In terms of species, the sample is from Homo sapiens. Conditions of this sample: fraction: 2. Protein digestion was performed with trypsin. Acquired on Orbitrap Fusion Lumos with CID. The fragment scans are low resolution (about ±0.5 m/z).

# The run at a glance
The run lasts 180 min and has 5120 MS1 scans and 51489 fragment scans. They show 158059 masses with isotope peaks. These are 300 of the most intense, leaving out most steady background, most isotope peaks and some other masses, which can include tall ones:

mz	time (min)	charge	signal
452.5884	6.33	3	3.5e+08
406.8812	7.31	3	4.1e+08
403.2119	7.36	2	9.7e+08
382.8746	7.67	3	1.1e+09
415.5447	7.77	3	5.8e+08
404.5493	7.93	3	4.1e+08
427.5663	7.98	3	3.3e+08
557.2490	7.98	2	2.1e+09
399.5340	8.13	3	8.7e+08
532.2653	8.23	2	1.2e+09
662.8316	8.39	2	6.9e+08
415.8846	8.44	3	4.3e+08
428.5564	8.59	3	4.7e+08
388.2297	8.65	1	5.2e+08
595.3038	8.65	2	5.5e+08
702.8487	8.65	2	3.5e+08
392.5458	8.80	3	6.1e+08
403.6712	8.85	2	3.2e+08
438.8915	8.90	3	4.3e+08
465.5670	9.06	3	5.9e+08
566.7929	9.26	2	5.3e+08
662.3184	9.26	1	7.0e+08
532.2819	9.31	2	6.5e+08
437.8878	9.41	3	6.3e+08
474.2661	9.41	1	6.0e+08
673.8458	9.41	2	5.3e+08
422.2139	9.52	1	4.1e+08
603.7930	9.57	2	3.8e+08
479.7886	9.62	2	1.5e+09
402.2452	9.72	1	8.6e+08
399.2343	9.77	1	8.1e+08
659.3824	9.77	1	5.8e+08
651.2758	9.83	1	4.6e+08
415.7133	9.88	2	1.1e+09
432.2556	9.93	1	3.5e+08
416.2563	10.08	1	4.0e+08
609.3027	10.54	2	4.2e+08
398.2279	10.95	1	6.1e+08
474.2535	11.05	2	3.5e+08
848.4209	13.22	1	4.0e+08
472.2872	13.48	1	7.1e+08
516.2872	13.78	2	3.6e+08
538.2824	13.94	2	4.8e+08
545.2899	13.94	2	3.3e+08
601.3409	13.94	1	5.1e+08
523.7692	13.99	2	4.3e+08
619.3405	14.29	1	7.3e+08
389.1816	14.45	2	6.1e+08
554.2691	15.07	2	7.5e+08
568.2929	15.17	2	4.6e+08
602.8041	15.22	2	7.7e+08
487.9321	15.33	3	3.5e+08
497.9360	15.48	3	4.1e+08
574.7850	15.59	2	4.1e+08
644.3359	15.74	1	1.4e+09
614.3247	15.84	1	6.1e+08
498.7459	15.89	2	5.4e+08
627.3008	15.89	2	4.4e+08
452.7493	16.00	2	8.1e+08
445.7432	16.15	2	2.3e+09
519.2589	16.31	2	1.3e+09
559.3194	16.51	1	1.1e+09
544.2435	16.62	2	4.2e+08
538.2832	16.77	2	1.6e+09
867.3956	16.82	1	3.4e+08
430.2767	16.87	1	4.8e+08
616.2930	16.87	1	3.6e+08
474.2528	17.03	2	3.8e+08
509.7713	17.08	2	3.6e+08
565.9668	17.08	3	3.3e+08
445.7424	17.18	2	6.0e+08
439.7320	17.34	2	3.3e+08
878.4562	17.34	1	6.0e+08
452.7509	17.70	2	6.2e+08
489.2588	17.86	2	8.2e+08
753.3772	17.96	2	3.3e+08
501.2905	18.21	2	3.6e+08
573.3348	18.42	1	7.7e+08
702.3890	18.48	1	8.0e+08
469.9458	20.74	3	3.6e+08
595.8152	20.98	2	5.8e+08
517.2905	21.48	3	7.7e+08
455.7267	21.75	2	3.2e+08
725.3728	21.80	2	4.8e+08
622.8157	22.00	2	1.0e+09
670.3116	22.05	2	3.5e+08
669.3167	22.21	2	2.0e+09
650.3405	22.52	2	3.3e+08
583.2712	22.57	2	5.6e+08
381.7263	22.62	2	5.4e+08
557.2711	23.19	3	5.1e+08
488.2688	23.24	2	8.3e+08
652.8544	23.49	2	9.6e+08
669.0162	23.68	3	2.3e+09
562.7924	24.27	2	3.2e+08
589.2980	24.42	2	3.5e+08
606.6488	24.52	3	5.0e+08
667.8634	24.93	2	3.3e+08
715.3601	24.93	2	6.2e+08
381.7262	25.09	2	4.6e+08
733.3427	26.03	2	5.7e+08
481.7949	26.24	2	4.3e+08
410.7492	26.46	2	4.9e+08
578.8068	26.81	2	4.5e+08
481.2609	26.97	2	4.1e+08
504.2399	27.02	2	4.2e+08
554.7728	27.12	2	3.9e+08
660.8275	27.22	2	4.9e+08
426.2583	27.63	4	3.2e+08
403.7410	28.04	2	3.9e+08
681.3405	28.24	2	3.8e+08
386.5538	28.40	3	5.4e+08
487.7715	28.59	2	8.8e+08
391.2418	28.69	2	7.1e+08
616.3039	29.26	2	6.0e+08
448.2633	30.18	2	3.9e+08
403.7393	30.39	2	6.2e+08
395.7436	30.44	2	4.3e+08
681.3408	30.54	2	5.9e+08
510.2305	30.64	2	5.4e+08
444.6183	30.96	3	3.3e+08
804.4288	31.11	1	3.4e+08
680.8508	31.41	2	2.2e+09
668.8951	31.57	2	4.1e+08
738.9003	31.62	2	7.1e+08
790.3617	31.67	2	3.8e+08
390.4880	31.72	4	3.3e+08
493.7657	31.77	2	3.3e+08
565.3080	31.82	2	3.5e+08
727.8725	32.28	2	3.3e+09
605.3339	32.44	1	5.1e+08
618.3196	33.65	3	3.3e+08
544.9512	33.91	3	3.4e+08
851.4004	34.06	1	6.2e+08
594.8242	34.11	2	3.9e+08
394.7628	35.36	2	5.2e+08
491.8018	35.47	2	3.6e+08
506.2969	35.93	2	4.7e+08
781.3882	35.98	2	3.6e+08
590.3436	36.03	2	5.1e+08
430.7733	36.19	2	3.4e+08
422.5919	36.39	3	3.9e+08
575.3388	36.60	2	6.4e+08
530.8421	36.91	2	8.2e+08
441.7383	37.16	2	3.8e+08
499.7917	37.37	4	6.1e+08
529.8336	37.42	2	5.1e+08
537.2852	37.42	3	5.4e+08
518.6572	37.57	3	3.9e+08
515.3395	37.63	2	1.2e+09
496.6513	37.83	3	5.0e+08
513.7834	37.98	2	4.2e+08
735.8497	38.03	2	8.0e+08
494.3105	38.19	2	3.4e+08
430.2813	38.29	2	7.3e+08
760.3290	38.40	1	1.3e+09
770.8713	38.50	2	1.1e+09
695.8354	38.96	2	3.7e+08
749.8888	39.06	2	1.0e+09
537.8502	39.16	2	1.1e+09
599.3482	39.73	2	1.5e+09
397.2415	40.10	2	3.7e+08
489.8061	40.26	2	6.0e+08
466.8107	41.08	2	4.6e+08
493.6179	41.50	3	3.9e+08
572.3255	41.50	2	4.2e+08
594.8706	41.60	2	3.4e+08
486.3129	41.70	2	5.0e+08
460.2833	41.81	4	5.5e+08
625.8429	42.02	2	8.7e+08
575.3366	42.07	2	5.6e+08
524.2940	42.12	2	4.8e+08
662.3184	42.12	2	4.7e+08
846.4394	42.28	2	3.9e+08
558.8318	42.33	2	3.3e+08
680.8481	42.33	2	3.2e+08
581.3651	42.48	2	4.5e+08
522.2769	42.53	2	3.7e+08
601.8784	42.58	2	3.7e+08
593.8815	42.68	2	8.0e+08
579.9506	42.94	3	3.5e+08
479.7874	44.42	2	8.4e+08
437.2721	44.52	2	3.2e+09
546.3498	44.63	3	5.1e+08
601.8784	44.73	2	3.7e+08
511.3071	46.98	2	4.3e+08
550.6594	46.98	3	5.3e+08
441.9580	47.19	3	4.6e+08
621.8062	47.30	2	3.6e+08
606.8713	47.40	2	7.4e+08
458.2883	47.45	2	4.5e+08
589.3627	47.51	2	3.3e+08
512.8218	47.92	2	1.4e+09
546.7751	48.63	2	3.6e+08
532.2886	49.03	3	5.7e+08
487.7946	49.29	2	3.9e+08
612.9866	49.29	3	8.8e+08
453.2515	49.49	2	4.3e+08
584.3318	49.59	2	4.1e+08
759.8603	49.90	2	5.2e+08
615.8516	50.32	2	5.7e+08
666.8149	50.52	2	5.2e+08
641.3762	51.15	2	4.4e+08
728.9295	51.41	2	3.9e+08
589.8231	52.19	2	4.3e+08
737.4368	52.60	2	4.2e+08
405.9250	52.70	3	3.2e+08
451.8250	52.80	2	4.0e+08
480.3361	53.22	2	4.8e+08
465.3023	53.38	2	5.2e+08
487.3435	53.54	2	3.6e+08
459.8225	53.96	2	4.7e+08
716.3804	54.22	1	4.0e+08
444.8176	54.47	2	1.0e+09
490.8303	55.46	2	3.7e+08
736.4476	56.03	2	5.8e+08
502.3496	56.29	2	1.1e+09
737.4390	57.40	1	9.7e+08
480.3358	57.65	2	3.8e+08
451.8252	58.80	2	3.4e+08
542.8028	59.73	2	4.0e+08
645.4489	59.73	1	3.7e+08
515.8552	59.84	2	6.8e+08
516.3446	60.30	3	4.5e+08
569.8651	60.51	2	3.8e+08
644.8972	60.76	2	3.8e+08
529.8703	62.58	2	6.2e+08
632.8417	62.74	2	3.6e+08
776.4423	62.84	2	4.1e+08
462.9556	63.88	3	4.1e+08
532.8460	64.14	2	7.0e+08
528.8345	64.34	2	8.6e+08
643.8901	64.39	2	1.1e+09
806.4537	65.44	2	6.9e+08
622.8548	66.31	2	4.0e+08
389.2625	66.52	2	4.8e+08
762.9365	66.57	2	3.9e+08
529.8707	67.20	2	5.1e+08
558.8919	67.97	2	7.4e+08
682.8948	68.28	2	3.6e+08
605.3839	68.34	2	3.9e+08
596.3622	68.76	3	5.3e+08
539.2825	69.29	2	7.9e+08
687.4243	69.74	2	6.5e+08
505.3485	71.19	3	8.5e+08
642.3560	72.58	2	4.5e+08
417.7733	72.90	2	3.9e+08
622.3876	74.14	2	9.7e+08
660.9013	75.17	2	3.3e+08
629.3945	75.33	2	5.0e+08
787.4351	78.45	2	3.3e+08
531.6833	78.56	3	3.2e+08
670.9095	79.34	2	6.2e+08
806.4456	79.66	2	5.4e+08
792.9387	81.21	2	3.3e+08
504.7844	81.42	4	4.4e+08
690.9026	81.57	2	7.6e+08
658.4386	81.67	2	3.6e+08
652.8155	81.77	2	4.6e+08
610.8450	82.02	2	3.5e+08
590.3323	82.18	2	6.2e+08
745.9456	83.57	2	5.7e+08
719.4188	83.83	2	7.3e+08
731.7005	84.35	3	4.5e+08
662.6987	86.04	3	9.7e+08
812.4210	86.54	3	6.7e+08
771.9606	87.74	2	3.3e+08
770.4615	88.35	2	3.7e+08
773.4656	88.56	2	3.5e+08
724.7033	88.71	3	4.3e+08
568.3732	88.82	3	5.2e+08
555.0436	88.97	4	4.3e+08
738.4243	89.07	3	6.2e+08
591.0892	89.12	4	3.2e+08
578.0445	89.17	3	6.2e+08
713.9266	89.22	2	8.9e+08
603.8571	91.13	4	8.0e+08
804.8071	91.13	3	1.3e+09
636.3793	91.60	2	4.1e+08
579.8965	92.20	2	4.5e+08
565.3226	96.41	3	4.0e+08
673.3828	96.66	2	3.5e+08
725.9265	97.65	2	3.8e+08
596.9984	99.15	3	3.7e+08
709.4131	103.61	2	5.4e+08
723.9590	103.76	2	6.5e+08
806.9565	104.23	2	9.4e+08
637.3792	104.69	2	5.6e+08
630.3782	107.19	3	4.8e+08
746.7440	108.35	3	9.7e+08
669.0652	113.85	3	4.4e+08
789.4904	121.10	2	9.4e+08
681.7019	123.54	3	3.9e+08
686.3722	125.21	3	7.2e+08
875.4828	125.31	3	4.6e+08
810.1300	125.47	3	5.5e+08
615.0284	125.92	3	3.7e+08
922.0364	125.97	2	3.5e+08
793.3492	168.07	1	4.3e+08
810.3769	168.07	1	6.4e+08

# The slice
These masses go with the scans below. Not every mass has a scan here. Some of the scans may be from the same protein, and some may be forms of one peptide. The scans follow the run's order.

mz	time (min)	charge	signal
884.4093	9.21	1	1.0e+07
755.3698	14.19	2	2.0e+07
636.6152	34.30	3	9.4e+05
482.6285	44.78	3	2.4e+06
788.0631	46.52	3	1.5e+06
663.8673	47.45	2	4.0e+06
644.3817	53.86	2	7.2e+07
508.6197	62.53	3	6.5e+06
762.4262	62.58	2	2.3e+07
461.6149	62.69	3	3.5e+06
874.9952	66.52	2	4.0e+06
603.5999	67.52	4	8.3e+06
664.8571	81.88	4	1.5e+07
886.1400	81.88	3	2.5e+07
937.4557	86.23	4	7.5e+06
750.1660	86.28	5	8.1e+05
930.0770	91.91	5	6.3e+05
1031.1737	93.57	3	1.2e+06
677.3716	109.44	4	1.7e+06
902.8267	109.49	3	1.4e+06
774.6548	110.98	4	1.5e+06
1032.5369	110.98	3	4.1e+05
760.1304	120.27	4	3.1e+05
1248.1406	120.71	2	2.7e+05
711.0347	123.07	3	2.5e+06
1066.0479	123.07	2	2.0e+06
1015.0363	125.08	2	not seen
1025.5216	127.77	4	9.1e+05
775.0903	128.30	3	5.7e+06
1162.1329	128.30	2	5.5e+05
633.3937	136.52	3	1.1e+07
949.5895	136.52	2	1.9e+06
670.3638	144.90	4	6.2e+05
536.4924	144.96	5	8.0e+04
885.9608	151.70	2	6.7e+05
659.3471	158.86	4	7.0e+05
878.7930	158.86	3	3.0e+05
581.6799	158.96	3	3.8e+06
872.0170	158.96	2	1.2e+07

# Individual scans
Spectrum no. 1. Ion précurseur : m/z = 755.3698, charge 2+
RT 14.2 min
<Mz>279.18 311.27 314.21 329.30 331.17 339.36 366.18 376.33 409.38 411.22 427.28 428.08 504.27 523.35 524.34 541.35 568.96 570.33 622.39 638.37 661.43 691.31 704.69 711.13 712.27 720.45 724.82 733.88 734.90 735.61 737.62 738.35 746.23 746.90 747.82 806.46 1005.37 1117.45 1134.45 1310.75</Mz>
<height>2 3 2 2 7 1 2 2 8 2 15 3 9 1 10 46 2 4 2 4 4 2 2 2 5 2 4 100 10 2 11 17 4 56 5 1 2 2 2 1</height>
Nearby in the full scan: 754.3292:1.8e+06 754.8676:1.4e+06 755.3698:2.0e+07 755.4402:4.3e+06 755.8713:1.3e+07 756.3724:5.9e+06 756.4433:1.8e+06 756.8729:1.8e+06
Candidates:
- (+229.16)-GSEEDEEEK(+229.16) | 0.40
Source protein: Chromodomain-helicase-DNA-binding protein 7 (CHD7, Q9P2D1), if the peptide is right
Fragment assignments: 504.27: y6^2+, 376.33: y1, 568.96: y7^2+, 1134.45: b8, 1005.37: b7

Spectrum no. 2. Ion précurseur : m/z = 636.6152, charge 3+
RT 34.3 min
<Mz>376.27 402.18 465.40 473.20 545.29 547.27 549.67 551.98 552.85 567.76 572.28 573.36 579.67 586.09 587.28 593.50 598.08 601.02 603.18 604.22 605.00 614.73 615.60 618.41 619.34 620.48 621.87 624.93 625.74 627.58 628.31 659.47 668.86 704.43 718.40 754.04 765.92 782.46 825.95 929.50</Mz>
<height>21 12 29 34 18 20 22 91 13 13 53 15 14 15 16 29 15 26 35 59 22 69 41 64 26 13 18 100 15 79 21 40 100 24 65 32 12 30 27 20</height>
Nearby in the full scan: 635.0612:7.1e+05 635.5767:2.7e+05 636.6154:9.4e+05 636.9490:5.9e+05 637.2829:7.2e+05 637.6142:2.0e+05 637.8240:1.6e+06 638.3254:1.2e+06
Candidates:
- (+42.01)-SQSGAVSC(+57.02)C(+57.02)PGATNGSLGR | 0.99
Source protein: Epidermal growth factor receptor kinase substrate 8-like protein 2 (EPS8L2, Q9H6S3)
Fragment assignments: 668.86: y13^2+, 718.40: y14^2+, 572.28: b6, 659.47: b7, 603.18: y6 or b12^2+, 473.20: b5, 754.04: y15^2+, 782.46: y16^2+ or b16^2+, 465.40: y10^2+, 825.95: y17^2+, 704.43: y7, 929.50: y10, 545.29: y11^2+, 573.36: b6 iso1, 402.18: b4

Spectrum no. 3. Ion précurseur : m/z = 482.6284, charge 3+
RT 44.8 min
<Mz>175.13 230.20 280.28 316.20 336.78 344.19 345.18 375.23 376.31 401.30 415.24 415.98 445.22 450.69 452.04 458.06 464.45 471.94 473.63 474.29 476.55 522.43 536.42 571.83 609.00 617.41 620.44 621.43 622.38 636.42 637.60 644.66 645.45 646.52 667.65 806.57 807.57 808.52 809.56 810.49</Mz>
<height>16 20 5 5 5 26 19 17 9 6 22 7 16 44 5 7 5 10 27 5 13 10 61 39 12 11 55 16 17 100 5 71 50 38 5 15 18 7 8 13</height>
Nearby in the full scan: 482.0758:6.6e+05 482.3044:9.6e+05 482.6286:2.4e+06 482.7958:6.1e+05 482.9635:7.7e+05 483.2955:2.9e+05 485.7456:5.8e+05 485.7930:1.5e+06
Candidates:
- (+229.16)-K(+229.16)IEIEAER | 0.98
Source protein: Chromodomain-helicase-DNA-binding protein 7 (CHD7, Q9P2D1)
Fragment assignments: 636.42: b7^2+, 536.42: b5^2+, 571.83: b6^2+, 415.24: b3^2+, 375.23: y3, 175.13: y1, 617.41: y5, 471.94: b4^2+

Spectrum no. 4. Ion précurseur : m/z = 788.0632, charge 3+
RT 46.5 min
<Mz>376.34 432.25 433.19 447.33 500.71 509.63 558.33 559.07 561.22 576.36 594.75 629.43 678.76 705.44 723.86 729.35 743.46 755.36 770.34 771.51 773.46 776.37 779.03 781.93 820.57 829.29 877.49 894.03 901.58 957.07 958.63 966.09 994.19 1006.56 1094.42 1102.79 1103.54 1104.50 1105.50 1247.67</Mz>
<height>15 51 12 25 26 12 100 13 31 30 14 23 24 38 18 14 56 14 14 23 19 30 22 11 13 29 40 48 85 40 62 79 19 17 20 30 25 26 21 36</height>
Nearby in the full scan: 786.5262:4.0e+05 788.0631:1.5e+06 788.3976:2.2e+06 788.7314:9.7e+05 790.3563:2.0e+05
Candidates:
- (+229.16)-SDEPARDDAAVETAEEAK(+229.16) | 0.99
Source protein: Biogenesis of lysosome-related organelles complex 1 subunit 2 (BLOC1S2, Q6QNY1)
Fragment assignments: 558.33: b8^2+ or y3-H2O, 901.58: y15^2+, 966.09: y16^2+, 958.63: b16^2+, 743.46: b12^2+, 432.25: b2, 894.03: b15^2+, 877.49: y6, 705.44: y4, 1247.67: y10, 561.22: b3, 576.36: y3, 776.37: y5, 829.29: b14^2+, 500.71: b7^2+, 447.33: y2, 678.76: b11^2+, 629.43: b10^2+, 994.19: b17^2+, 1006.56: y7, 376.34: y1, 729.35: b5, 820.57: b14-H2O^2+, 433.19: b2 iso1

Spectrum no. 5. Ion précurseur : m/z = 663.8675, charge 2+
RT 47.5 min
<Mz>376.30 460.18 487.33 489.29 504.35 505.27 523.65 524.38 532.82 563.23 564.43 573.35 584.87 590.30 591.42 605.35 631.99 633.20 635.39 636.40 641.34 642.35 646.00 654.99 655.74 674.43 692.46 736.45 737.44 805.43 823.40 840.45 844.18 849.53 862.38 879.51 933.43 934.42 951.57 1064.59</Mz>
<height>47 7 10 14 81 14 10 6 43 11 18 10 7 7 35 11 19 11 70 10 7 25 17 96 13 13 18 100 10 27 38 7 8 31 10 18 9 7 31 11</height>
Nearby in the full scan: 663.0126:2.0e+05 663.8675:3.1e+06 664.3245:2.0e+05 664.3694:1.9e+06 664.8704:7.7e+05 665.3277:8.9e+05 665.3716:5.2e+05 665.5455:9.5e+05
Candidates:
- VYSQLTMQK(+229.16) | 0.99
Source protein: Epidermal growth factor receptor kinase substrate 8-like protein 2 (EPS8L2, Q9H6S3)
Fragment assignments: 736.45: y4, 654.99: parent-H2O^2+, 504.35: y2, 635.39: y3, 376.30: y1, 532.82: y7^2+, 823.40: b7, 591.42: b5, 951.57: b8, 849.53: y5, 805.43: b7-H2O, 692.46: b6, 505.27: y2 iso1, 489.29: y6^2+, 674.43: b6-H2O, 605.35: y8-H2O^2+, 1064.59: y7, 487.33: y2-NH3, 737.44: y4 iso1, 573.35: b5-H2O, 636.40: y3 iso1, 933.43: b8-H2O, 460.18: b4-H2O

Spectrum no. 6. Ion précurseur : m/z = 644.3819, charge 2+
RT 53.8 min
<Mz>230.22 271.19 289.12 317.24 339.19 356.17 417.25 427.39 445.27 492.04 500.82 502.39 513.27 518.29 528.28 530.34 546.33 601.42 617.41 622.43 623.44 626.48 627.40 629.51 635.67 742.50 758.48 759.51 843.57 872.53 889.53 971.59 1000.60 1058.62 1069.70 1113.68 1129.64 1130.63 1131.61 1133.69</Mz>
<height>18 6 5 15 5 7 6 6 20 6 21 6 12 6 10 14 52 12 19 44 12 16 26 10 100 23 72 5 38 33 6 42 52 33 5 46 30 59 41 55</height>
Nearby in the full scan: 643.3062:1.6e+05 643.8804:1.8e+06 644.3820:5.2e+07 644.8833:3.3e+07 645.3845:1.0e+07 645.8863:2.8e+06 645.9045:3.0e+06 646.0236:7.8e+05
Candidates:
- (+229.16)-SQTVLNQLR | 0.99
Source protein: Epidermal growth factor receptor kinase substrate 8-like protein 2 (EPS8L2, Q9H6S3)
Fragment assignments: 635.67: parent-H2O^2+, 758.48: b5, 1000.60: b7, 546.33: b3, 1113.68: b8, 971.59: y8, 843.57: y7, 872.53: b6, 627.40: b4-H2O, 742.50: y6, 445.27: b2, 617.41: a4, 626.48: y5-NH3, 317.24: b1, 530.34: y4, 513.27: y4-NH3, 528.28: b3-H2O, 417.25: a2, 518.29: a3, 427.39: b2-H2O, 271.19: y2-NH3, 759.51: b5 iso1, 289.12: a1

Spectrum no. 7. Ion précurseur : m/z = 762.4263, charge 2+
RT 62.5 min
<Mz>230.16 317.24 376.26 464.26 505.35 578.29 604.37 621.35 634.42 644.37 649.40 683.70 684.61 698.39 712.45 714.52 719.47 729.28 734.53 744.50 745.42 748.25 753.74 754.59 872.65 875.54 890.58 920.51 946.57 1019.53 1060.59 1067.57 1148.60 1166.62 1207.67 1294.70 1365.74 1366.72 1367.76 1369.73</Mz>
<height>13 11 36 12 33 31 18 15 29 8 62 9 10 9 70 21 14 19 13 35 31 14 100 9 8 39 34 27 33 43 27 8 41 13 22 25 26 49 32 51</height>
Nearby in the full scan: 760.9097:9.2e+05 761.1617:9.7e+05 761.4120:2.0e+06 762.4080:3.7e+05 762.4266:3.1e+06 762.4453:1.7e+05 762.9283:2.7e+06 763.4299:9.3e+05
Candidates:
- (+229.16)-SFNALQEEK(+229.16) | 0.99
Source protein: Golgin subfamily B member 1 (GOLGB1, Q14789)
Fragment assignments: 753.74: parent-H2O^2+, 649.40: b4, 1019.53: b7, 1148.60: b8, 875.54: y5, 376.26: y1, 890.58: b6, 946.57: y6, 505.35: y2, 578.29: b3, 634.42: y3, 1060.59: y7, 1207.67: y8, 604.37: y8^2+, 621.35: a4, 464.26: b2, 317.24: b1, 872.65: b6-H2O

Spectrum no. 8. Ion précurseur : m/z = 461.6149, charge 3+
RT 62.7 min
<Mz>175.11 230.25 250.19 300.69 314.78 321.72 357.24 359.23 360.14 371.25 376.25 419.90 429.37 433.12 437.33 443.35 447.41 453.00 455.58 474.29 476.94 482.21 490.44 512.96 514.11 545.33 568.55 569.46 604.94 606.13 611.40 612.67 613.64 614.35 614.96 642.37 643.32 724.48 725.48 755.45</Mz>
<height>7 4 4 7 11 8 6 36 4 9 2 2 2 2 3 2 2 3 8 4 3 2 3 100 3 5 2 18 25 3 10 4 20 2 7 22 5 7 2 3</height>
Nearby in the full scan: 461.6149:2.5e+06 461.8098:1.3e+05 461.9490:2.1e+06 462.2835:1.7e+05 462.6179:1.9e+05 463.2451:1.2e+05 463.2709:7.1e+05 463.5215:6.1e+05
Candidates:
- (+229.16)-LRELPADLAR | 0.99
Source protein: Leucine-rich repeat-containing protein 47 (LRRC47, Q8N1G4)
Fragment assignments: 512.96: b7^2+, 359.23: y3, 604.94: b9^2+, 642.37: y6, 569.46: b8^2+, 314.78: b3^2+, 611.40: b3-NH3, 371.25: b4^2+, 321.72: y6^2+, 724.48: b4-NH3, 175.11: y1, 545.33: y5, 643.32: y6 iso1, 474.29: y4, 250.19: b2^2+, 360.14: y3 iso1, 755.45: y7, 725.48: b4-NH3 iso1

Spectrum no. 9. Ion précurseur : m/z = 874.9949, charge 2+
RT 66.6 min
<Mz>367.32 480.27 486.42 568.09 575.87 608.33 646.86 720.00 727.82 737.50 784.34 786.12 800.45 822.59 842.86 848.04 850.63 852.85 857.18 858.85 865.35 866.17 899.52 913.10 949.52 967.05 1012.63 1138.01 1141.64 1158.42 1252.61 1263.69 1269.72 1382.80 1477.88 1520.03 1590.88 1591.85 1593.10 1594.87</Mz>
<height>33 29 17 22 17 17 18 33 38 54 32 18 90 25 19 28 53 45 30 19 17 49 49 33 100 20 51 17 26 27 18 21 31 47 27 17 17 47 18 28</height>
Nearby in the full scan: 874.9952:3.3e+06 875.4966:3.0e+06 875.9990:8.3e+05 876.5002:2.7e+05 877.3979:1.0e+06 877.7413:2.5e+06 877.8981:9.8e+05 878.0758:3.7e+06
Candidates:
- (+229.16)-HLQELVGQETLPR | 0.99
Source protein: Negative elongation factor B (NELFB, Q8WX92)
Fragment assignments: 949.52: b6, 800.45: y7, 737.50: b4, 850.63: b5, 1012.63: y9, 866.17: parent-H2O^2+, 899.52: y8, 1382.80: y12, 367.32: b1 or y3-H2O, 1269.72: y11, 480.27: b2, 1477.88: b11, 1141.64: y10, 822.59: a5, 568.09: b8^2+, 1263.69: b9, 1252.61: y11-NH3, 486.42: y4, 608.33: b3

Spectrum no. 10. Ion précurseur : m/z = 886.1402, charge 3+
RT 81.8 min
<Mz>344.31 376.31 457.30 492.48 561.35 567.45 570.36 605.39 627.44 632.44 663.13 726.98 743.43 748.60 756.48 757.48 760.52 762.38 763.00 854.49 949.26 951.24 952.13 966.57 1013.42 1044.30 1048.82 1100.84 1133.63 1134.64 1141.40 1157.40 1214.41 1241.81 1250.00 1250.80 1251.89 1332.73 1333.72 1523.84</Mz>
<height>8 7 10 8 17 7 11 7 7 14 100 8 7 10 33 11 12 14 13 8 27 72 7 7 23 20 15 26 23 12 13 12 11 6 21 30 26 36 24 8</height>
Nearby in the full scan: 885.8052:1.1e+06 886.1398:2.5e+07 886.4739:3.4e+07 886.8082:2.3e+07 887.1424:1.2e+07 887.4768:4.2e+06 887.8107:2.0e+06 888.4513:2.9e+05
Candidates:
- (+229.16)-NILGEARPEDAGAPFEQAGQK(+229.16) | 0.99
Source protein: Epidermal growth factor receptor kinase substrate 8-like protein 2 (EPS8L2, Q9H6S3)
Fragment assignments: 663.13: b10^2+, 951.24: y16^2+, 1332.73: y11, 756.48: b5, 949.26: b16^2+, 1100.84: y19^2+, 1333.72: y11 iso1, 1013.42: b17^2+, 1133.63: y8, 1044.30: y18^2+, 561.35: y3, 1048.82: b18^2+, 762.38: b13^2+, 632.44: y4, 1141.40: b20^2+, 1157.40: y20^2+, 760.52: y5, 1134.64: y8 iso1, 570.36: b3, 757.48: b5 iso1, 457.30: b2, 492.48: b7^2+, 726.98: b12^2+, 344.31: b1, 1523.84: b13, 743.43: y5-NH3, 376.31: y1, 966.57: b7-NH3, 605.39: b9^2+, 627.44: b4, 567.45: y8^2+

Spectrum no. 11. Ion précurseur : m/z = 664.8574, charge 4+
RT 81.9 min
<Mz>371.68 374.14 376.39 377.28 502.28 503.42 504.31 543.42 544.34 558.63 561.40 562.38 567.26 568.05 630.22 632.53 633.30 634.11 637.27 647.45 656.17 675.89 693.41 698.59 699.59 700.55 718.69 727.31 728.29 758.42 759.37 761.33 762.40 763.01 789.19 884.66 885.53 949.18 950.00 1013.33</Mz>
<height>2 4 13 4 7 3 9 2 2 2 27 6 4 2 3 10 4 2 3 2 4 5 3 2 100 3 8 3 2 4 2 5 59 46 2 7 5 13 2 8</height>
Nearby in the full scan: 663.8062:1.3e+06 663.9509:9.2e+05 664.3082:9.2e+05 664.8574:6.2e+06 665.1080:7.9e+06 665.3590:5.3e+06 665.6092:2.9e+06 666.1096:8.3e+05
Same neutral mass as scan 10, in a different charge state and at about the same time. Shared peaks include scan 10's b13^2+, b16^2+, b17^2+, y1, y3 and y4.
Candidates:
- (+229.16)-NILGEARPEDAGAPFEQAGQK(+229.16) | 0.99
Source protein: Epidermal growth factor receptor kinase substrate 8-like protein 2 (EPS8L2, Q9H6S3)
Fragment assignments: 762.40: b13^2+, 561.40: y3, 949.18: b16^2+, 376.39: y1, 632.53: y4, 504.31: y2, 1013.33: b17^2+, 884.66: b15^2+, 562.38: y3 iso1, 377.28: y1 iso1, 698.59: b11^2+

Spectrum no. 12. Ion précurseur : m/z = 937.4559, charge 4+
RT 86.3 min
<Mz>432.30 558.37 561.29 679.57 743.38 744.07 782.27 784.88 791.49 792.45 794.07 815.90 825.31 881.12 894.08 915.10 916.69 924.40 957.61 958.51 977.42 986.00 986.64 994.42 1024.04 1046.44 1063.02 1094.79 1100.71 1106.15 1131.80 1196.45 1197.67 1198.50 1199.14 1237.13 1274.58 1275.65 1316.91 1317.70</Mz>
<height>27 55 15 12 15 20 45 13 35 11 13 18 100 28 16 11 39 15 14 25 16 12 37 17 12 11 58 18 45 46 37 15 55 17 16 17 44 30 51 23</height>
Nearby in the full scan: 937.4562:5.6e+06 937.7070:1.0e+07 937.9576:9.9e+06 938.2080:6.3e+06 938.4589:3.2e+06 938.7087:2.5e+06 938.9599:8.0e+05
Relative to scan 4, the neutral mass is about 1384.63 Da heavier. Recurring here: that scan's b2, b3, b12^2+, b15^2+, b16^2+ and b17^2+.
Candidates:
- (+229.16)-SDEPARDDAAVETAEEAK(+229.16)EPAEADITELC(+57.02)R | 0.99
Source protein: Biogenesis of lysosome-related organelles complex 1 subunit 2 (BLOC1S2, Q6QNY1)
Fragment assignments: 825.31: b19^3+, 1063.02: y27^3+, 558.37: b8^2+, 1316.91: y22^2+, 1106.15: y28^3+ or y9, 782.27: b18^3+, 1100.71: b27^3+, 1274.58: y11, 916.69: y23^3+ or y14^2+, 1131.80: y18^2+, 791.49: y6, 1275.65: y11 iso1, 881.12: y13^2+ or b21^3+, 432.30: b2, 958.51: b16^2+, 994.42: b17^2+, 977.42: y8, 894.08: b15^2+, 1196.45: y19^2+, 743.38: b12^2+, 561.29: b3, 924.40: b22^3+, 794.07: b13^2+, 1024.04: b25^3+, 792.45: y6 iso1

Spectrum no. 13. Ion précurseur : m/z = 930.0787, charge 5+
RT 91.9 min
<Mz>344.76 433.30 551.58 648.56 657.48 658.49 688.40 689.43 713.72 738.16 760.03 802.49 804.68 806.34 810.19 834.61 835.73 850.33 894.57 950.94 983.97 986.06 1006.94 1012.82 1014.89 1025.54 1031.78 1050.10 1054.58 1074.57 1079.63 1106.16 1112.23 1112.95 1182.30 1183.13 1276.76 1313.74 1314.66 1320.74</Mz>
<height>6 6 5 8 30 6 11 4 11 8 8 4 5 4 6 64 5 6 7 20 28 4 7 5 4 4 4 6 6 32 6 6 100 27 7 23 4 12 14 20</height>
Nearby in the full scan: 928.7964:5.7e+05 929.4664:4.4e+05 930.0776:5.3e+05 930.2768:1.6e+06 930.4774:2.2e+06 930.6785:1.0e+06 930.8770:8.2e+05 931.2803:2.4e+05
Candidates:
- (+229.16)-K(+229.16)YTLENK(+229.16)EEGSLS(+79.97)DTEADAVSGQLPDPTTNPSAGK(+229.16) | 0.30
- (+229.16)-K(+229.16)YTLENK(+229.16)EEGSLSDTEADAVS(+79.97)GQLPDPTTNPSAGK(+229.16) | 0.25
- (+229.16)-K(+229.16)YTLENK(+229.16)EEGS(+79.97)LSDTEADAVSGQLPDPTTNPSAGK(+229.16) | 0.20
- (+229.16)-K(+229.16)YTLENK(+229.16)EEGSLSDT(+79.97)EADAVSGQLPDPTTNPSAGK(+229.16) | 0.05
Source protein: Leucine-rich repeat-containing protein 47 (LRRC47, Q8N1G4), if the peptide is right
Fragment assignments under the best match: 1112.23: b24^3+, 834.61: b3-NH3, 1074.57: b23^3+, 657.48: y11^2+, 1183.13: b15-H3PO4^2+, 1320.74: b30^3+, 950.94: b20-H3PO4^3+ or b19^3+, 1314.66: b30-H2O^3+ or b30-NH3^3+, 1313.74: y11, 713.72: y12^2+, 688.40: y5, 344.76: y5^2+, 433.30: y2, 551.58: y9^2+, 835.73: b3-NH3 iso1, 802.49: y6, 689.43: y5 iso1, 806.34: y14^2+

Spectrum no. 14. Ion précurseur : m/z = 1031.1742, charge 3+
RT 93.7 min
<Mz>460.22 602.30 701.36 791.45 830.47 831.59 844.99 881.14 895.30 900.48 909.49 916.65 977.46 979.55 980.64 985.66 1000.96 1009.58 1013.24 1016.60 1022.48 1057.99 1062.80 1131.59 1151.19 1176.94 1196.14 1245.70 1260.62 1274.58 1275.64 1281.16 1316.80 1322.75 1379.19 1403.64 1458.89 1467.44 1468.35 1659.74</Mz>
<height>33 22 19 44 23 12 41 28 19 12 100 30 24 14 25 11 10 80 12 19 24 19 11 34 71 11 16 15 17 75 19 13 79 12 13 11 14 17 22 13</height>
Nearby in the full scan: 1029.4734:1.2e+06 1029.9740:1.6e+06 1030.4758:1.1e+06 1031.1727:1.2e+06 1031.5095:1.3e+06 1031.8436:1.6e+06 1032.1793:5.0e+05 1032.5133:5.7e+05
Compared with scan 12, the neutral mass is about 655.29 Da lighter. Shared peaks include scan 12's y6, y8, y11, y19^2+ and y22^2+.
Candidates:
- (+229.16)-DDAAVETAEEAK(+229.16)EPAEADITELC(+57.02)R | 0.99
Source protein: Biogenesis of lysosome-related organelles complex 1 subunit 2 (BLOC1S2, Q6QNY1)
Fragment assignments: 909.49: b13^2+, 1316.80: y22^2+, 1274.58: y11, 1151.19: b18^2+, 791.45: y6, 844.99: b12^2+, 1131.59: y18^2+ or b9, 460.22: b2, 916.65: y14^2+, 881.14: y13^2+, 977.46: y8, 830.47: b6, 602.30: b4, 701.36: b5, 1275.64: y11 iso1, 1057.99: b16^2+, 1260.62: b10, 1196.14: y19^2+, 1245.70: y20^2+, 1281.16: y21^2+, 1379.19: b22^2+, 900.48: b13-H2O^2+, 1322.75: b21^2+, 831.59: b6 iso1, 1403.64: y12

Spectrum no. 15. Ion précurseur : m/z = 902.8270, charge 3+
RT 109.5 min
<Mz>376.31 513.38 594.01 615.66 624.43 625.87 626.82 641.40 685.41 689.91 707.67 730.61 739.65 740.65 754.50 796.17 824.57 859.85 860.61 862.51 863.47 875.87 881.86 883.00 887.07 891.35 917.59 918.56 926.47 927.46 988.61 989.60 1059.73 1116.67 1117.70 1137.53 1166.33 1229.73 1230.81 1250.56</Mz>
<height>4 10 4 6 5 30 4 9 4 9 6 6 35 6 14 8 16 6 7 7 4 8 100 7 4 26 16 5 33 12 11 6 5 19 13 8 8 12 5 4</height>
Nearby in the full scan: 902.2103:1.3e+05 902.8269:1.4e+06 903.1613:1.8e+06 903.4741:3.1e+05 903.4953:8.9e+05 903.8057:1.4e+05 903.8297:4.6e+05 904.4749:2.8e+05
Candidates:
- (+229.16)-YLM(+15.99)ASDPNLQVLGAAYIQHK(+229.16) | 0.99
Source protein: Plakophilin-3 (PKP3, Q9Y446)
Fragment assignments: 739.65: b11^2+, 926.47: b6, 625.87: b9^2+, 891.35: y14^2+, 1116.67: y8, 824.57: b13^2+, 917.59: y5, 754.50: y4, 1117.70: y8 iso1, 1229.73: y9, 927.46: b6 iso1, 988.61: y6, 513.38: y2, 641.40: y3, 689.91: b10^2+, 796.17: b12^2+, 1137.53: b8, 1166.33: b19^2+, 989.60: y6 iso1, 918.56: y5 iso1, 1230.81: y9 iso1, 624.43: y3-NH3, 1059.73: y7, 1250.56: b9, 376.31: y1

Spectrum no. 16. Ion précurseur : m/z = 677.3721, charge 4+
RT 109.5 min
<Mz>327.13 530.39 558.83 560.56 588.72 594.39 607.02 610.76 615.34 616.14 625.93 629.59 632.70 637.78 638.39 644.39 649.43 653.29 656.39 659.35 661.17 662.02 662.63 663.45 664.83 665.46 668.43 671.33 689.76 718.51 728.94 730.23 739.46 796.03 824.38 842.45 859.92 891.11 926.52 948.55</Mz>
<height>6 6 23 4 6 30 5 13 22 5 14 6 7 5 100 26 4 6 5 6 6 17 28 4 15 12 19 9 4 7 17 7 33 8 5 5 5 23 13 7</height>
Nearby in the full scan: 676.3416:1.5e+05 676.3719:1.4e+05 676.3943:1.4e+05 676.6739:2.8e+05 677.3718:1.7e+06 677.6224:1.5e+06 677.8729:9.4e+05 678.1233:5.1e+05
Same neutral mass as scan 15, at another charge and at about the same time. Recurring here: that scan's b6, b9^2+, b11^2+, b12^2+, b13^2+ and y14^2+.
Candidates:
- (+229.16)-YLM(+15.99)ASDPNLQVLGAAYIQHK(+229.16) | 0.99
Source protein: Plakophilin-3 (PKP3, Q9Y446)
Fragment assignments: 739.46: b11^2+, 594.39: y14^3+, 891.11: y14^2+, 558.83: y8^2+, 615.34: y9^2+, 728.94: y11^2+, 662.02: y16^3+, 664.83: y10^2+, 625.93: b9^2+, 926.52: b6, 796.03: b12^2+, 948.55: y15^2+, 530.39: y7^2+, 653.29: b3, 842.45: y13^2+, 859.92: b14^2+, 824.38: b13^2+

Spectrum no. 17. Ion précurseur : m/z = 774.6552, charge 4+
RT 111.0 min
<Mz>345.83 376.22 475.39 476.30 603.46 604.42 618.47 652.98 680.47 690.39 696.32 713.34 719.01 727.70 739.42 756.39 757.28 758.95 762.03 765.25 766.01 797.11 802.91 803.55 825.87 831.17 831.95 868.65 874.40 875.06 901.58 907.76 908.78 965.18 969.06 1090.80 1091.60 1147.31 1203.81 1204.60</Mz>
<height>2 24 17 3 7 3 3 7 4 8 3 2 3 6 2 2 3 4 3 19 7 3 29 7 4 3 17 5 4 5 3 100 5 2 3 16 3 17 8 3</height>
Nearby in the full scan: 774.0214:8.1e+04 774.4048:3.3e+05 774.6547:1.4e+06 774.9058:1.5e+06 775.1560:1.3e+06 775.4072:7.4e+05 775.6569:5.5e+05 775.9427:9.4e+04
Candidates:
- (+229.16)-NADNNSSAFTALSEERDQLLSQVK(+229.16) | 0.90
Source protein: Golgin subfamily B member 1 (GOLGB1, Q14789)
Fragment assignments: 907.76: b23^3+, 376.22: y1, 475.39: y2, 1147.31: b19^2+, 1090.80: b18^2+, 690.39: y4, 1203.81: b20^2+, 603.46: y3, 803.55: y5, 476.30: y2 iso1, 969.06: b16^2+, 831.17: y12^2+, 604.42: y3 iso1, 762.03: b13^2+, 345.83: y4^2+

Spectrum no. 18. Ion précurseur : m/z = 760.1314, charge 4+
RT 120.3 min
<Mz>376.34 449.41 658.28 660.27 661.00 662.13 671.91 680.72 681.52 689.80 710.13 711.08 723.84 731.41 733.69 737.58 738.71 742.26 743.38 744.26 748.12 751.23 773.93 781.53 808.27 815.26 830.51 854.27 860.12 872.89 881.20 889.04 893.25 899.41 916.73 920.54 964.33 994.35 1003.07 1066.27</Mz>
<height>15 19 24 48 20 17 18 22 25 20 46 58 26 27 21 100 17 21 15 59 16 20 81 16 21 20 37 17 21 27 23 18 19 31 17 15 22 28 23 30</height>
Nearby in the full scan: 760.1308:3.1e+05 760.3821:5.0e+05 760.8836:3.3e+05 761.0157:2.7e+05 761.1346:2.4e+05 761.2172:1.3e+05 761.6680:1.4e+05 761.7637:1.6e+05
Candidates:
- (+229.16)-YMAPEVLDETIQVDC(+57.02)FDSYK(+229.16)R | 0.90
Source protein: Activin receptor type-1 (ACVR1, Q04771)
Fragment assignments: 737.58: b11-H2O^2+, 773.93: y10^2+, 660.27: y8^2+, 710.13: y9^2+, 830.51: y11^2+, 1003.07: y14^2+, 881.20: y12^2+, 860.12: b13^2+, 815.26: y18^3+, 689.80: b10^2+, 449.41: y5^2+, 920.54: b6

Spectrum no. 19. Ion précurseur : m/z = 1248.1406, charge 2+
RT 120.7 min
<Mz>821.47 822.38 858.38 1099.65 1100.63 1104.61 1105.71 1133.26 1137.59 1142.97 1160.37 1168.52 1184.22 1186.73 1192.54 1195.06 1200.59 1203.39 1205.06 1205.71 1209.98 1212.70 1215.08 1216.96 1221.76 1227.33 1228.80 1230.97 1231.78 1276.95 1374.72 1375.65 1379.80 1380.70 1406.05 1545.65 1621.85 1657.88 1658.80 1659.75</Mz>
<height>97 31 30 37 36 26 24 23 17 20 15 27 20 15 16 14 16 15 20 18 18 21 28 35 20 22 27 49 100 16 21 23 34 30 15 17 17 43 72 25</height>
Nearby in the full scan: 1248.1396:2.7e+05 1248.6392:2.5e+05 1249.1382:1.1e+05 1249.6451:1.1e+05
Candidates: unassigned

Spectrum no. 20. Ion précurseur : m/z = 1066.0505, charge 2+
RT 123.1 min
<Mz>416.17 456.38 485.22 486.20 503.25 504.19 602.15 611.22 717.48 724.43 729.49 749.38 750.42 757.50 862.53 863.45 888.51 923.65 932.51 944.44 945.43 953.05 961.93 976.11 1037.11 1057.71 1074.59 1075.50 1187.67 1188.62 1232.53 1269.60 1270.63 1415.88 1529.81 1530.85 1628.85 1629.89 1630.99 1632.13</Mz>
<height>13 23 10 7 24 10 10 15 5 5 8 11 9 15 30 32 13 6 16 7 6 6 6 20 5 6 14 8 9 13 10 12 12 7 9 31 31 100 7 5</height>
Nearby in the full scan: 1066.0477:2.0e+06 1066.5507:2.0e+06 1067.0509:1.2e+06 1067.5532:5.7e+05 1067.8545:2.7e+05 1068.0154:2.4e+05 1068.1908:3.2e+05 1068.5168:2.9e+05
Candidates:
- (+229.16)-IYNEIPDINLDVPHSY | 0.90
Source protein: Programmed cell death protein 4 (PDCD4, Q53EL6)
Fragment assignments: 1628.85: b12, 862.53: b5, 503.25: y4, 1074.59: b7, 1269.60: y11, 749.38: b4, 485.22: y4-H2O, 504.19: y4 iso1, 1187.67: b8, 1529.81: b11, 1075.50: b7 iso1, 944.44: y8, 717.48: y6

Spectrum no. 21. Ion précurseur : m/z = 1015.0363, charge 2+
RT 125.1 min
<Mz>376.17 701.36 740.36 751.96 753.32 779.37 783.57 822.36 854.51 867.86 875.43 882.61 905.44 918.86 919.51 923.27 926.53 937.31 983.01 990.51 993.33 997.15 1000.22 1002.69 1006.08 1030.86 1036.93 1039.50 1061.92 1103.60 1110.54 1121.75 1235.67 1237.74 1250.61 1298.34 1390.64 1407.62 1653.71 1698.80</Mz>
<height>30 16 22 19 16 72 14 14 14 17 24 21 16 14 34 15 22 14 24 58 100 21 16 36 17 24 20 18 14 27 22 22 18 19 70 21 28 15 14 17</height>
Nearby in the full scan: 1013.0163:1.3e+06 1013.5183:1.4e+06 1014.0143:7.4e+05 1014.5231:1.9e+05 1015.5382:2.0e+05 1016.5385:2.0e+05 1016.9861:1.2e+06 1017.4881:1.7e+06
Candidates:
- (+229.16)-VYFTWLAPSDEDK(+229.16) | 0.99
Source protein: Beta-1,3-glucosyltransferase (B3GLCT, Q6Y288)
Fragment assignments: 990.51: y7, 919.51: y6, 376.17: y1, 1390.64: y10, 1103.60: y8, 926.53: b5, 740.36: b4, 1110.54: b7, 1039.50: b6, 1006.08: parent-H2O^2+, 1653.71: b12, 822.36: y5

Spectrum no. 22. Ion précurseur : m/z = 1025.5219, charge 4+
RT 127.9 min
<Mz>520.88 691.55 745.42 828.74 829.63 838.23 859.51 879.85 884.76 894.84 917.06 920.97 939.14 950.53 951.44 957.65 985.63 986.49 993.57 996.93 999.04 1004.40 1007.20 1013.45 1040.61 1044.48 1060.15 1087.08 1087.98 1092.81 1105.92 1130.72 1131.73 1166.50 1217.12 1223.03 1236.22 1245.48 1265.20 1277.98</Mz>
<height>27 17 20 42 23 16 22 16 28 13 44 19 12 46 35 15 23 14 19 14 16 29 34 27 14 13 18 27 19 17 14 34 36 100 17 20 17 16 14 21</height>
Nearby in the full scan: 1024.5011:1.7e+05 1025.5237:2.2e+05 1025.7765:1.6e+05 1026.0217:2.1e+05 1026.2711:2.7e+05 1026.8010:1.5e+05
Candidates:
- (+229.16)-AQSTQPVVQDADWLASC(+57.02)NPDALFQEDSYK(+229.16)K(+229.16) | 0.90
Source protein: Chromodomain-helicase-DNA-binding protein 7 (CHD7, Q9P2D1)
Fragment assignments: 1166.50: y16^2+, 1007.20: y13^2+, 1130.72: y15^2+, 1223.03: y17^2+, 745.42: b5, 920.97: b15^2+, 1040.61: b8, 1044.48: b17^2+

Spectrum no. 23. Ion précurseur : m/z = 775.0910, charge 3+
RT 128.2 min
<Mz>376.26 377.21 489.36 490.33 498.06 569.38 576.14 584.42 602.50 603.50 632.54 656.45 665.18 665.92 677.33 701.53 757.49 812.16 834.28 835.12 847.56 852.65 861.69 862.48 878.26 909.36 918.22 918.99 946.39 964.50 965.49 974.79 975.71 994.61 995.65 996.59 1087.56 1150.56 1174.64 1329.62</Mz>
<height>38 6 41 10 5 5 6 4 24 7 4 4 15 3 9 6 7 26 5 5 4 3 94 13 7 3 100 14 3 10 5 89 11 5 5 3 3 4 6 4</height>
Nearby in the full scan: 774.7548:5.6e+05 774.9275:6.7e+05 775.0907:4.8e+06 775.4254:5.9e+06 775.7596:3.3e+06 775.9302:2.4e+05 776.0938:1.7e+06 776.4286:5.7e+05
Candidates:
- (+229.16)-YNAVTGEWLDDEVLIK(+229.16) | 0.99
Source protein: Eukaryotic elongation factor 2 kinase (EEF2K, O00418)
Fragment assignments: 918.22: b14^2+, 861.69: b13^2+, 974.79: b15^2+, 489.36: y2, 376.26: y1, 812.16: b12^2+, 602.50: y3, 964.50: b7, 490.33: y2 iso1, 677.33: b4, 603.50: y3 iso1, 701.53: y4, 377.21: y1 iso1, 632.54: b9^2+, 584.42: y3-H2O, 1150.56: b8, 946.39: b7-H2O

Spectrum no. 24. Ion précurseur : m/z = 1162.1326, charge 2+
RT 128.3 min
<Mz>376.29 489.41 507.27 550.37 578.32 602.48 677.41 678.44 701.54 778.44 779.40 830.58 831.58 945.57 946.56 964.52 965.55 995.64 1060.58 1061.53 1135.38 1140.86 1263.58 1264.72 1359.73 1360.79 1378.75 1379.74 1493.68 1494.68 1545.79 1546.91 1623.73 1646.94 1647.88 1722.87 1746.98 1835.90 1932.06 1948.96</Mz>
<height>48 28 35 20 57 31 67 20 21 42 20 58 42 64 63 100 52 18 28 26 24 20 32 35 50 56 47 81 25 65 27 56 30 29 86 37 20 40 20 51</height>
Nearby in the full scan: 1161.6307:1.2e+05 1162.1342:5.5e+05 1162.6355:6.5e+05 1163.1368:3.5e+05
Same neutral mass as scan 23, at another charge and at about the same time. Shared peaks include that scan's b4, b7, y1, y2, y3 and y4.
Candidates:
- (+229.16)-YNAVTGEWLDDEVLIK(+229.16) | 0.99
Source protein: Eukaryotic elongation factor 2 kinase (EEF2K, O00418)
Fragment assignments: 964.52: b7, 677.41: b4, 945.57: y6, 830.58: y5, 578.32: b3, 965.55: b7 iso1, 1359.73: y9, 376.29: y1, 1378.75: b10, 778.44: b5, 507.27: b2, 1263.58: b9, 602.48: y3, 1646.94: y12, 1060.58: y7, 489.41: y2, 1545.79: y11, 1493.68: b11, 701.54: y4, 678.44: b4 iso1, 779.40: b5 iso1, 550.37: a3

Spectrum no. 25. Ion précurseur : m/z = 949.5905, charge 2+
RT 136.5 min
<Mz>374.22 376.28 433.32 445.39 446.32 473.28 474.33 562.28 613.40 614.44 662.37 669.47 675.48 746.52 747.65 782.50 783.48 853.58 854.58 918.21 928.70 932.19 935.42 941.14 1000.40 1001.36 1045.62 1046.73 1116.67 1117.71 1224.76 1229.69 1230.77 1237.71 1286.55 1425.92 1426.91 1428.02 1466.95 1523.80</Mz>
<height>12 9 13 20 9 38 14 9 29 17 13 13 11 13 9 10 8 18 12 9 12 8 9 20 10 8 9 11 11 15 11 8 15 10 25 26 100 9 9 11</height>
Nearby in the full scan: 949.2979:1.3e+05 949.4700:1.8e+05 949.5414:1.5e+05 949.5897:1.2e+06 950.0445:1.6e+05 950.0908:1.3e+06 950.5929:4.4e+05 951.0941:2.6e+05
Candidates:
- (+229.16)-SGVPVLAVSLALEGK(+229.16) | 0.99
Source protein: Programmed cell death protein 4 (PDCD4, Q53EL6)
Fragment assignments: 473.28: b3, 1425.92: y12, 445.39: a3, 853.58: b7, 474.33: b3 iso1, 669.47: b5, 746.52: y5, 433.32: y2, 854.58: b7 iso1, 928.70: y7-H2O, 374.22: b2, 675.48: y4, 1116.67: y9, 782.50: b6, 562.28: y3, 1045.62: y8, 376.28: y1, 1229.69: y10

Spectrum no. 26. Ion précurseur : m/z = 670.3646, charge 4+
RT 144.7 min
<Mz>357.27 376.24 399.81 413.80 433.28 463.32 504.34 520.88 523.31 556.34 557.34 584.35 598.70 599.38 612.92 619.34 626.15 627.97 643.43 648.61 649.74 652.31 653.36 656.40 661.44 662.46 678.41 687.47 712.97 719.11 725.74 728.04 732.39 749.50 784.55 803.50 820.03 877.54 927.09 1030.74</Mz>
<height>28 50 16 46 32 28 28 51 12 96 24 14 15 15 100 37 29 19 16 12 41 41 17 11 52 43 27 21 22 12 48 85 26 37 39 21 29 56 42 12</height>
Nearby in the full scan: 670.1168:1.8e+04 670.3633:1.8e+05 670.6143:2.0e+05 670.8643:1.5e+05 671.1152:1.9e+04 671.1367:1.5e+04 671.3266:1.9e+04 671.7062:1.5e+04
Candidates:
- (+229.16)-EC(+57.02)HGLVDALVTSINHALDAGK(+229.16) | 0.99
Source protein: Plakophilin-3 (PKP3, Q9Y446)
Fragment assignments: 612.92: b9^2+, 556.34: b8^2+, 728.04: y12^2+, 877.54: y15^2+, 520.88: b7^2+, 376.24: y1, 725.74: b18^3+, 413.80: b5^2+, 927.09: y16^2+, 649.74: b16^3+, 784.55: y13^2+, 749.50: b19^3+, 619.34: y4, 433.28: y2, 820.03: y14^2+, 626.15: b15^3+, 357.27: b4^2+, 463.32: b6^2+, 504.34: y3, 678.41: y11^2+, 732.39: y5, 712.97: b11^2+, 687.47: b17^3+, 803.50: y6, 627.97: y10^2+, 584.35: y9^2+, 1030.74: b17^2+, 719.11: y12-H2O^2+, 523.31: y13^3+, 656.40: b3 or y17^3+

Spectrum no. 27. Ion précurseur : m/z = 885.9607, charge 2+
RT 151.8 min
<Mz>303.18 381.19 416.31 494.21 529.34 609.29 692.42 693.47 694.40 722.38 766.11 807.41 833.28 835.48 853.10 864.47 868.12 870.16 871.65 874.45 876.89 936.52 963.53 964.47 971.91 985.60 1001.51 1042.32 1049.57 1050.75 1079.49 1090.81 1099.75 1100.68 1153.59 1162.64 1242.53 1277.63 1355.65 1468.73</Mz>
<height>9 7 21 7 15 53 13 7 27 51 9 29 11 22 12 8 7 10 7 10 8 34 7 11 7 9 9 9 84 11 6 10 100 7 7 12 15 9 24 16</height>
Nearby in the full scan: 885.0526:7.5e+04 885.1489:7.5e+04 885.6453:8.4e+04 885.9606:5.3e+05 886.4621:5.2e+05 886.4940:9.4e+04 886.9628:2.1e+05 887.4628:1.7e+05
Candidates:
- (+229.16)-C(+47.98)LDILEDYLIQR | 0.90
Source protein: Chromodomain-helicase-DNA-binding protein 7 (CHD7, Q9P2D1) (or a close relative)
Fragment assignments: 1049.57: y8, 609.29: b3, 722.38: b4, 936.52: y7, 807.41: y6, 694.40: a4, 1355.65: b9, 835.48: b5, 416.31: y3, 1468.73: b10, 1242.53: b8, 529.34: y4, 692.42: y5, 1162.64: y9, 964.47: b6, 1050.75: y8 iso1, 1277.63: y10, 303.18: y2, 876.89: parent-H2O^2+, 494.21: b2, 693.47: y5 iso1, 381.19: b1, 1079.49: b7

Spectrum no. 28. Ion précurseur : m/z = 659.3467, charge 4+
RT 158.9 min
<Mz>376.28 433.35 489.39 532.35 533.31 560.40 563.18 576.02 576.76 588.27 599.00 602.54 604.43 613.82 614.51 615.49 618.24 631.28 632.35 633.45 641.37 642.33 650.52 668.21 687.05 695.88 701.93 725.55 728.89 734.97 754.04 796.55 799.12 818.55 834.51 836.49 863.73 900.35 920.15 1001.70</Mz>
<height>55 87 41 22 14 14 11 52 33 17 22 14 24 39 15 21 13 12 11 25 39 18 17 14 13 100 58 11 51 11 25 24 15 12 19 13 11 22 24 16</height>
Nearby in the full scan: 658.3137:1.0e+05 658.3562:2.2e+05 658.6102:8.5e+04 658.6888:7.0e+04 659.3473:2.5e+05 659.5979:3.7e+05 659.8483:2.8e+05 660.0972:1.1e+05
Candidates:
- (+229.16)-YGIIC(+57.02)MEDLIHEIYTVGK(+229.16), carrying a sodium ion in place of a proton (+21.982 Da) at an undetermined site | 0.90
Source protein: Large ribosomal subunit protein uL30 (RPL7, P18124)
Fragment assignments: 433.35: y2, 376.28: y1, 633.45: y4, 920.15: b13^2+, 796.55: y5, 532.35: y3, 834.51: y12^2+, 1001.70: b14^2+, 799.12: b11^2+, 836.49: b5, 818.55: b5-H2O, 863.73: b12^2+

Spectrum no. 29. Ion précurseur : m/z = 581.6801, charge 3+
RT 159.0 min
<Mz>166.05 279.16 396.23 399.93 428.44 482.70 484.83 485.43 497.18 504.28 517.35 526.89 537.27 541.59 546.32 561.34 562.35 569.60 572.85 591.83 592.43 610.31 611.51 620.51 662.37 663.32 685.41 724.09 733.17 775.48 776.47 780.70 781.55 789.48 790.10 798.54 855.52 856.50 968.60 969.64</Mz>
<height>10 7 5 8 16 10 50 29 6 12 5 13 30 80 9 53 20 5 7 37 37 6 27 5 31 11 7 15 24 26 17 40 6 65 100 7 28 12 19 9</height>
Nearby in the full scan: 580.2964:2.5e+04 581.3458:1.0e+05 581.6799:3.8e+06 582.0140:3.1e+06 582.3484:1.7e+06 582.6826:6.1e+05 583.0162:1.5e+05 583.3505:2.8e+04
Candidates:
- (+229.16)-IVENLGILTGPQLF | 0.99
Source protein: Epidermal growth factor receptor kinase substrate 8-like protein 2 (EPS8L2, Q9H6S3)
Fragment assignments: 541.59: b8^2+, 789.48: b13^2+, 561.34: y5, 484.83: b7^2+, 780.70: b13-H2O^2+, 591.83: b9^2+, 662.37: y6, 855.52: b6, 611.51: b10-H2O^2+, 775.48: y7, 733.17: b12^2+, 562.35: y5 iso1, 968.60: b7, 428.44: b6^2+, 724.09: b12-H2O^2+, 856.50: b6 iso1, 504.28: y4, 663.32: y6 iso1, 166.05: y1, 969.64: b7 iso1, 399.93: b5^2+, 798.54: b5, 685.41: b4, 279.16: y2, 620.51: b10^2+

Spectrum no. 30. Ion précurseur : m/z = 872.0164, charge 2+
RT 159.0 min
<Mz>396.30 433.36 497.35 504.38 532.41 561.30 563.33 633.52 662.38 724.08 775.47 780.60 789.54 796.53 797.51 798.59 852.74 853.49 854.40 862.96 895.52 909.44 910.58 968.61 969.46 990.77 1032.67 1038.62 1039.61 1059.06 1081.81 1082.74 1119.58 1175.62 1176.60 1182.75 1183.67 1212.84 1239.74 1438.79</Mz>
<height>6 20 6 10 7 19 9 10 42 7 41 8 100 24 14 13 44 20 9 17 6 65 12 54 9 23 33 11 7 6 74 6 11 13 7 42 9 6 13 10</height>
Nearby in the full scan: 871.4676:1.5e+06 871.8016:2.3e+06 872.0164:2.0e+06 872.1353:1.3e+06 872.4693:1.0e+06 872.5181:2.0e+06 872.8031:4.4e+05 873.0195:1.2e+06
Same neutral mass as scan 29, in a different charge state and at about the same time. Recurring here: that scan's b7, y4, y5, y6 and y7.
Candidates:
- (+229.16)-IVENLGILTGPQLF | 0.90
Source protein: Epidermal growth factor receptor kinase substrate 8-like protein 2 (EPS8L2, Q9H6S3)
Fragment assignments: 1081.81: b8, 968.61: b7, 1182.75: b9, 662.38: y6, 775.47: y7, 561.30: y5, 862.96: parent-H2O^2+, 1239.74: b10, 504.38: y4, 969.46: b7 iso1, 1183.67: b9 iso1, 780.60: b5-H2O, 1082.74: b8 iso1

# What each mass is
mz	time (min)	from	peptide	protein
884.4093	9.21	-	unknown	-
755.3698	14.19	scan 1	(+229.16)-GSEEDEEEK(+229.16) (only a guess)	CHD7, if the peptide is right
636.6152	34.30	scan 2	(+42.01)-SQSGAVSC(+57.02)C(+57.02)PGATNGSLGR	EPS8L2
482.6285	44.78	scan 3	(+229.16)-K(+229.16)IEIEAER	CHD7
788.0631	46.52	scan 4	(+229.16)-SDEPARDDAAVETAEEAK(+229.16)	BLOC1S2
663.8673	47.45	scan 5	VYSQLTMQK(+229.16)	EPS8L2
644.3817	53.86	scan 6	(+229.16)-SQTVLNQLR	EPS8L2
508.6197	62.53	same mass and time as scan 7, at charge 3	(+229.16)-SFNALQEEK(+229.16)	GOLGB1
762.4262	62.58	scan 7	(+229.16)-SFNALQEEK(+229.16)	GOLGB1
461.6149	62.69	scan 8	(+229.16)-LRELPADLAR	LRRC47
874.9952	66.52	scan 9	(+229.16)-HLQELVGQETLPR	NELFB
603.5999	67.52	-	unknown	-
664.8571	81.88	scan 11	(+229.16)-NILGEARPEDAGAPFEQAGQK(+229.16)	EPS8L2
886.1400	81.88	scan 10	(+229.16)-NILGEARPEDAGAPFEQAGQK(+229.16)	EPS8L2
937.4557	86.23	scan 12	(+229.16)-SDEPARDDAAVETAEEAK(+229.16)EPAEADITELC(+57.02)R	BLOC1S2
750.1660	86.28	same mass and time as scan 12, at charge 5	(+229.16)-SDEPARDDAAVETAEEAK(+229.16)EPAEADITELC(+57.02)R	BLOC1S2
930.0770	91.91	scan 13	(+229.16)-K(+229.16)YTLENK(+229.16)EEGSLS(+79.97)DTEADAVSGQLPDPTTNPSAGK(+229.16) (only a guess)	LRRC47, if the peptide is right
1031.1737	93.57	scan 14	(+229.16)-DDAAVETAEEAK(+229.16)EPAEADITELC(+57.02)R	BLOC1S2
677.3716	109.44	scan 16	(+229.16)-YLM(+15.99)ASDPNLQVLGAAYIQHK(+229.16)	PKP3
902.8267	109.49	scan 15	(+229.16)-YLM(+15.99)ASDPNLQVLGAAYIQHK(+229.16)	PKP3
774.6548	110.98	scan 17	(+229.16)-NADNNSSAFTALSEERDQLLSQVK(+229.16)	GOLGB1
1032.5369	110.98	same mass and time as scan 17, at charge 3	(+229.16)-NADNNSSAFTALSEERDQLLSQVK(+229.16)	GOLGB1
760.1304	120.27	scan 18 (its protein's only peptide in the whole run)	(+229.16)-YMAPEVLDETIQVDC(+57.02)FDSYK(+229.16)R	ACVR1 (rests on one peptide)
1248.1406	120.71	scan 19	unknown	-
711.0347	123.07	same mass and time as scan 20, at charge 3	(+229.16)-IYNEIPDINLDVPHSY	PDCD4
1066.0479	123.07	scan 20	(+229.16)-IYNEIPDINLDVPHSY	PDCD4
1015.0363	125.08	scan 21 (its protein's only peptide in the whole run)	(+229.16)-VYFTWLAPSDEDK(+229.16)	B3GLCT (rests on one peptide)
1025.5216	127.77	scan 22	(+229.16)-AQSTQPVVQDADWLASC(+57.02)NPDALFQEDSYK(+229.16)K(+229.16)	CHD7
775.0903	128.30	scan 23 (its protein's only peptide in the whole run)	(+229.16)-YNAVTGEWLDDEVLIK(+229.16)	EEF2K (rests on one peptide)
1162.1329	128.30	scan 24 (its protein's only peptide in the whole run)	(+229.16)-YNAVTGEWLDDEVLIK(+229.16)	EEF2K (rests on one peptide)
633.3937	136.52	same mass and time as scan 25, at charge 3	(+229.16)-SGVPVLAVSLALEGK(+229.16)	PDCD4
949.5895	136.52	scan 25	(+229.16)-SGVPVLAVSLALEGK(+229.16)	PDCD4
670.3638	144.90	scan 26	(+229.16)-EC(+57.02)HGLVDALVTSINHALDAGK(+229.16)	PKP3
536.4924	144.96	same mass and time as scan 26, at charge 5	(+229.16)-EC(+57.02)HGLVDALVTSINHALDAGK(+229.16)	PKP3
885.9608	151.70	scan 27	(+229.16)-C(+47.98)LDILEDYLIQR	CHD7 (or a close relative)
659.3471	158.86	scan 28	(+229.16)-YGIIC(+57.02)MEDLIHEIYTVGK(+229.16) with a sodium ion in place of a proton (+21.982 Da); the site is not settled	RPL7
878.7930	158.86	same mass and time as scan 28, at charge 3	(+229.16)-YGIIC(+57.02)MEDLIHEIYTVGK(+229.16) + a sodium ion in place of a proton (+21.982 Da) (site open)	RPL7
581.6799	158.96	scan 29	(+229.16)-IVENLGILTGPQLF	EPS8L2
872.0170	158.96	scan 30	(+229.16)-IVENLGILTGPQLF	EPS8L2

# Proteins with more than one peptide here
- Scans 2, 5, 6, 10, 11, 29 and 30: 5 peptides of Epidermal growth factor receptor kinase substrate 8-like protein 2 (EPS8L2, Q9H6S3). These scans cover residues 2-20, 123-131, 544-564, 646-659 and 677-685 of its 715 residues.
- Scans 3, 22 and 27: 3 peptides of Chromodomain-helicase-DNA-binding protein 7 (CHD7, Q9P2D1). These scans cover residues 1318-1329, 1700-1729 and 2406-2413 of its 2997 residues. 1 of the peptides could also come from a close relative. Scan 1 may belong here too.
- Scans 4, 12 and 14: 3 peptides of Biogenesis of lysosome-related organelles complex 1 subunit 2 (BLOC1S2, Q6QNY1). These scans cover residues 13-42 of its 142 residues.
- Scans 7 and 17: 2 peptides of Golgin subfamily B member 1 (GOLGB1, Q14789). These scans cover residues 731-754 and 2589-2597 of its 3259 residues.
- Scans 15, 16 and 26: 2 peptides of Plakophilin-3 (PKP3, Q9Y446). These scans cover residues 327-346 and 498-518 of its 797 residues.
- Scans 20 and 25: 2 peptides of Programmed cell death protein 4 (PDCD4, Q53EL6). These scans cover residues 198-212 and 408-423 of its 469 residues.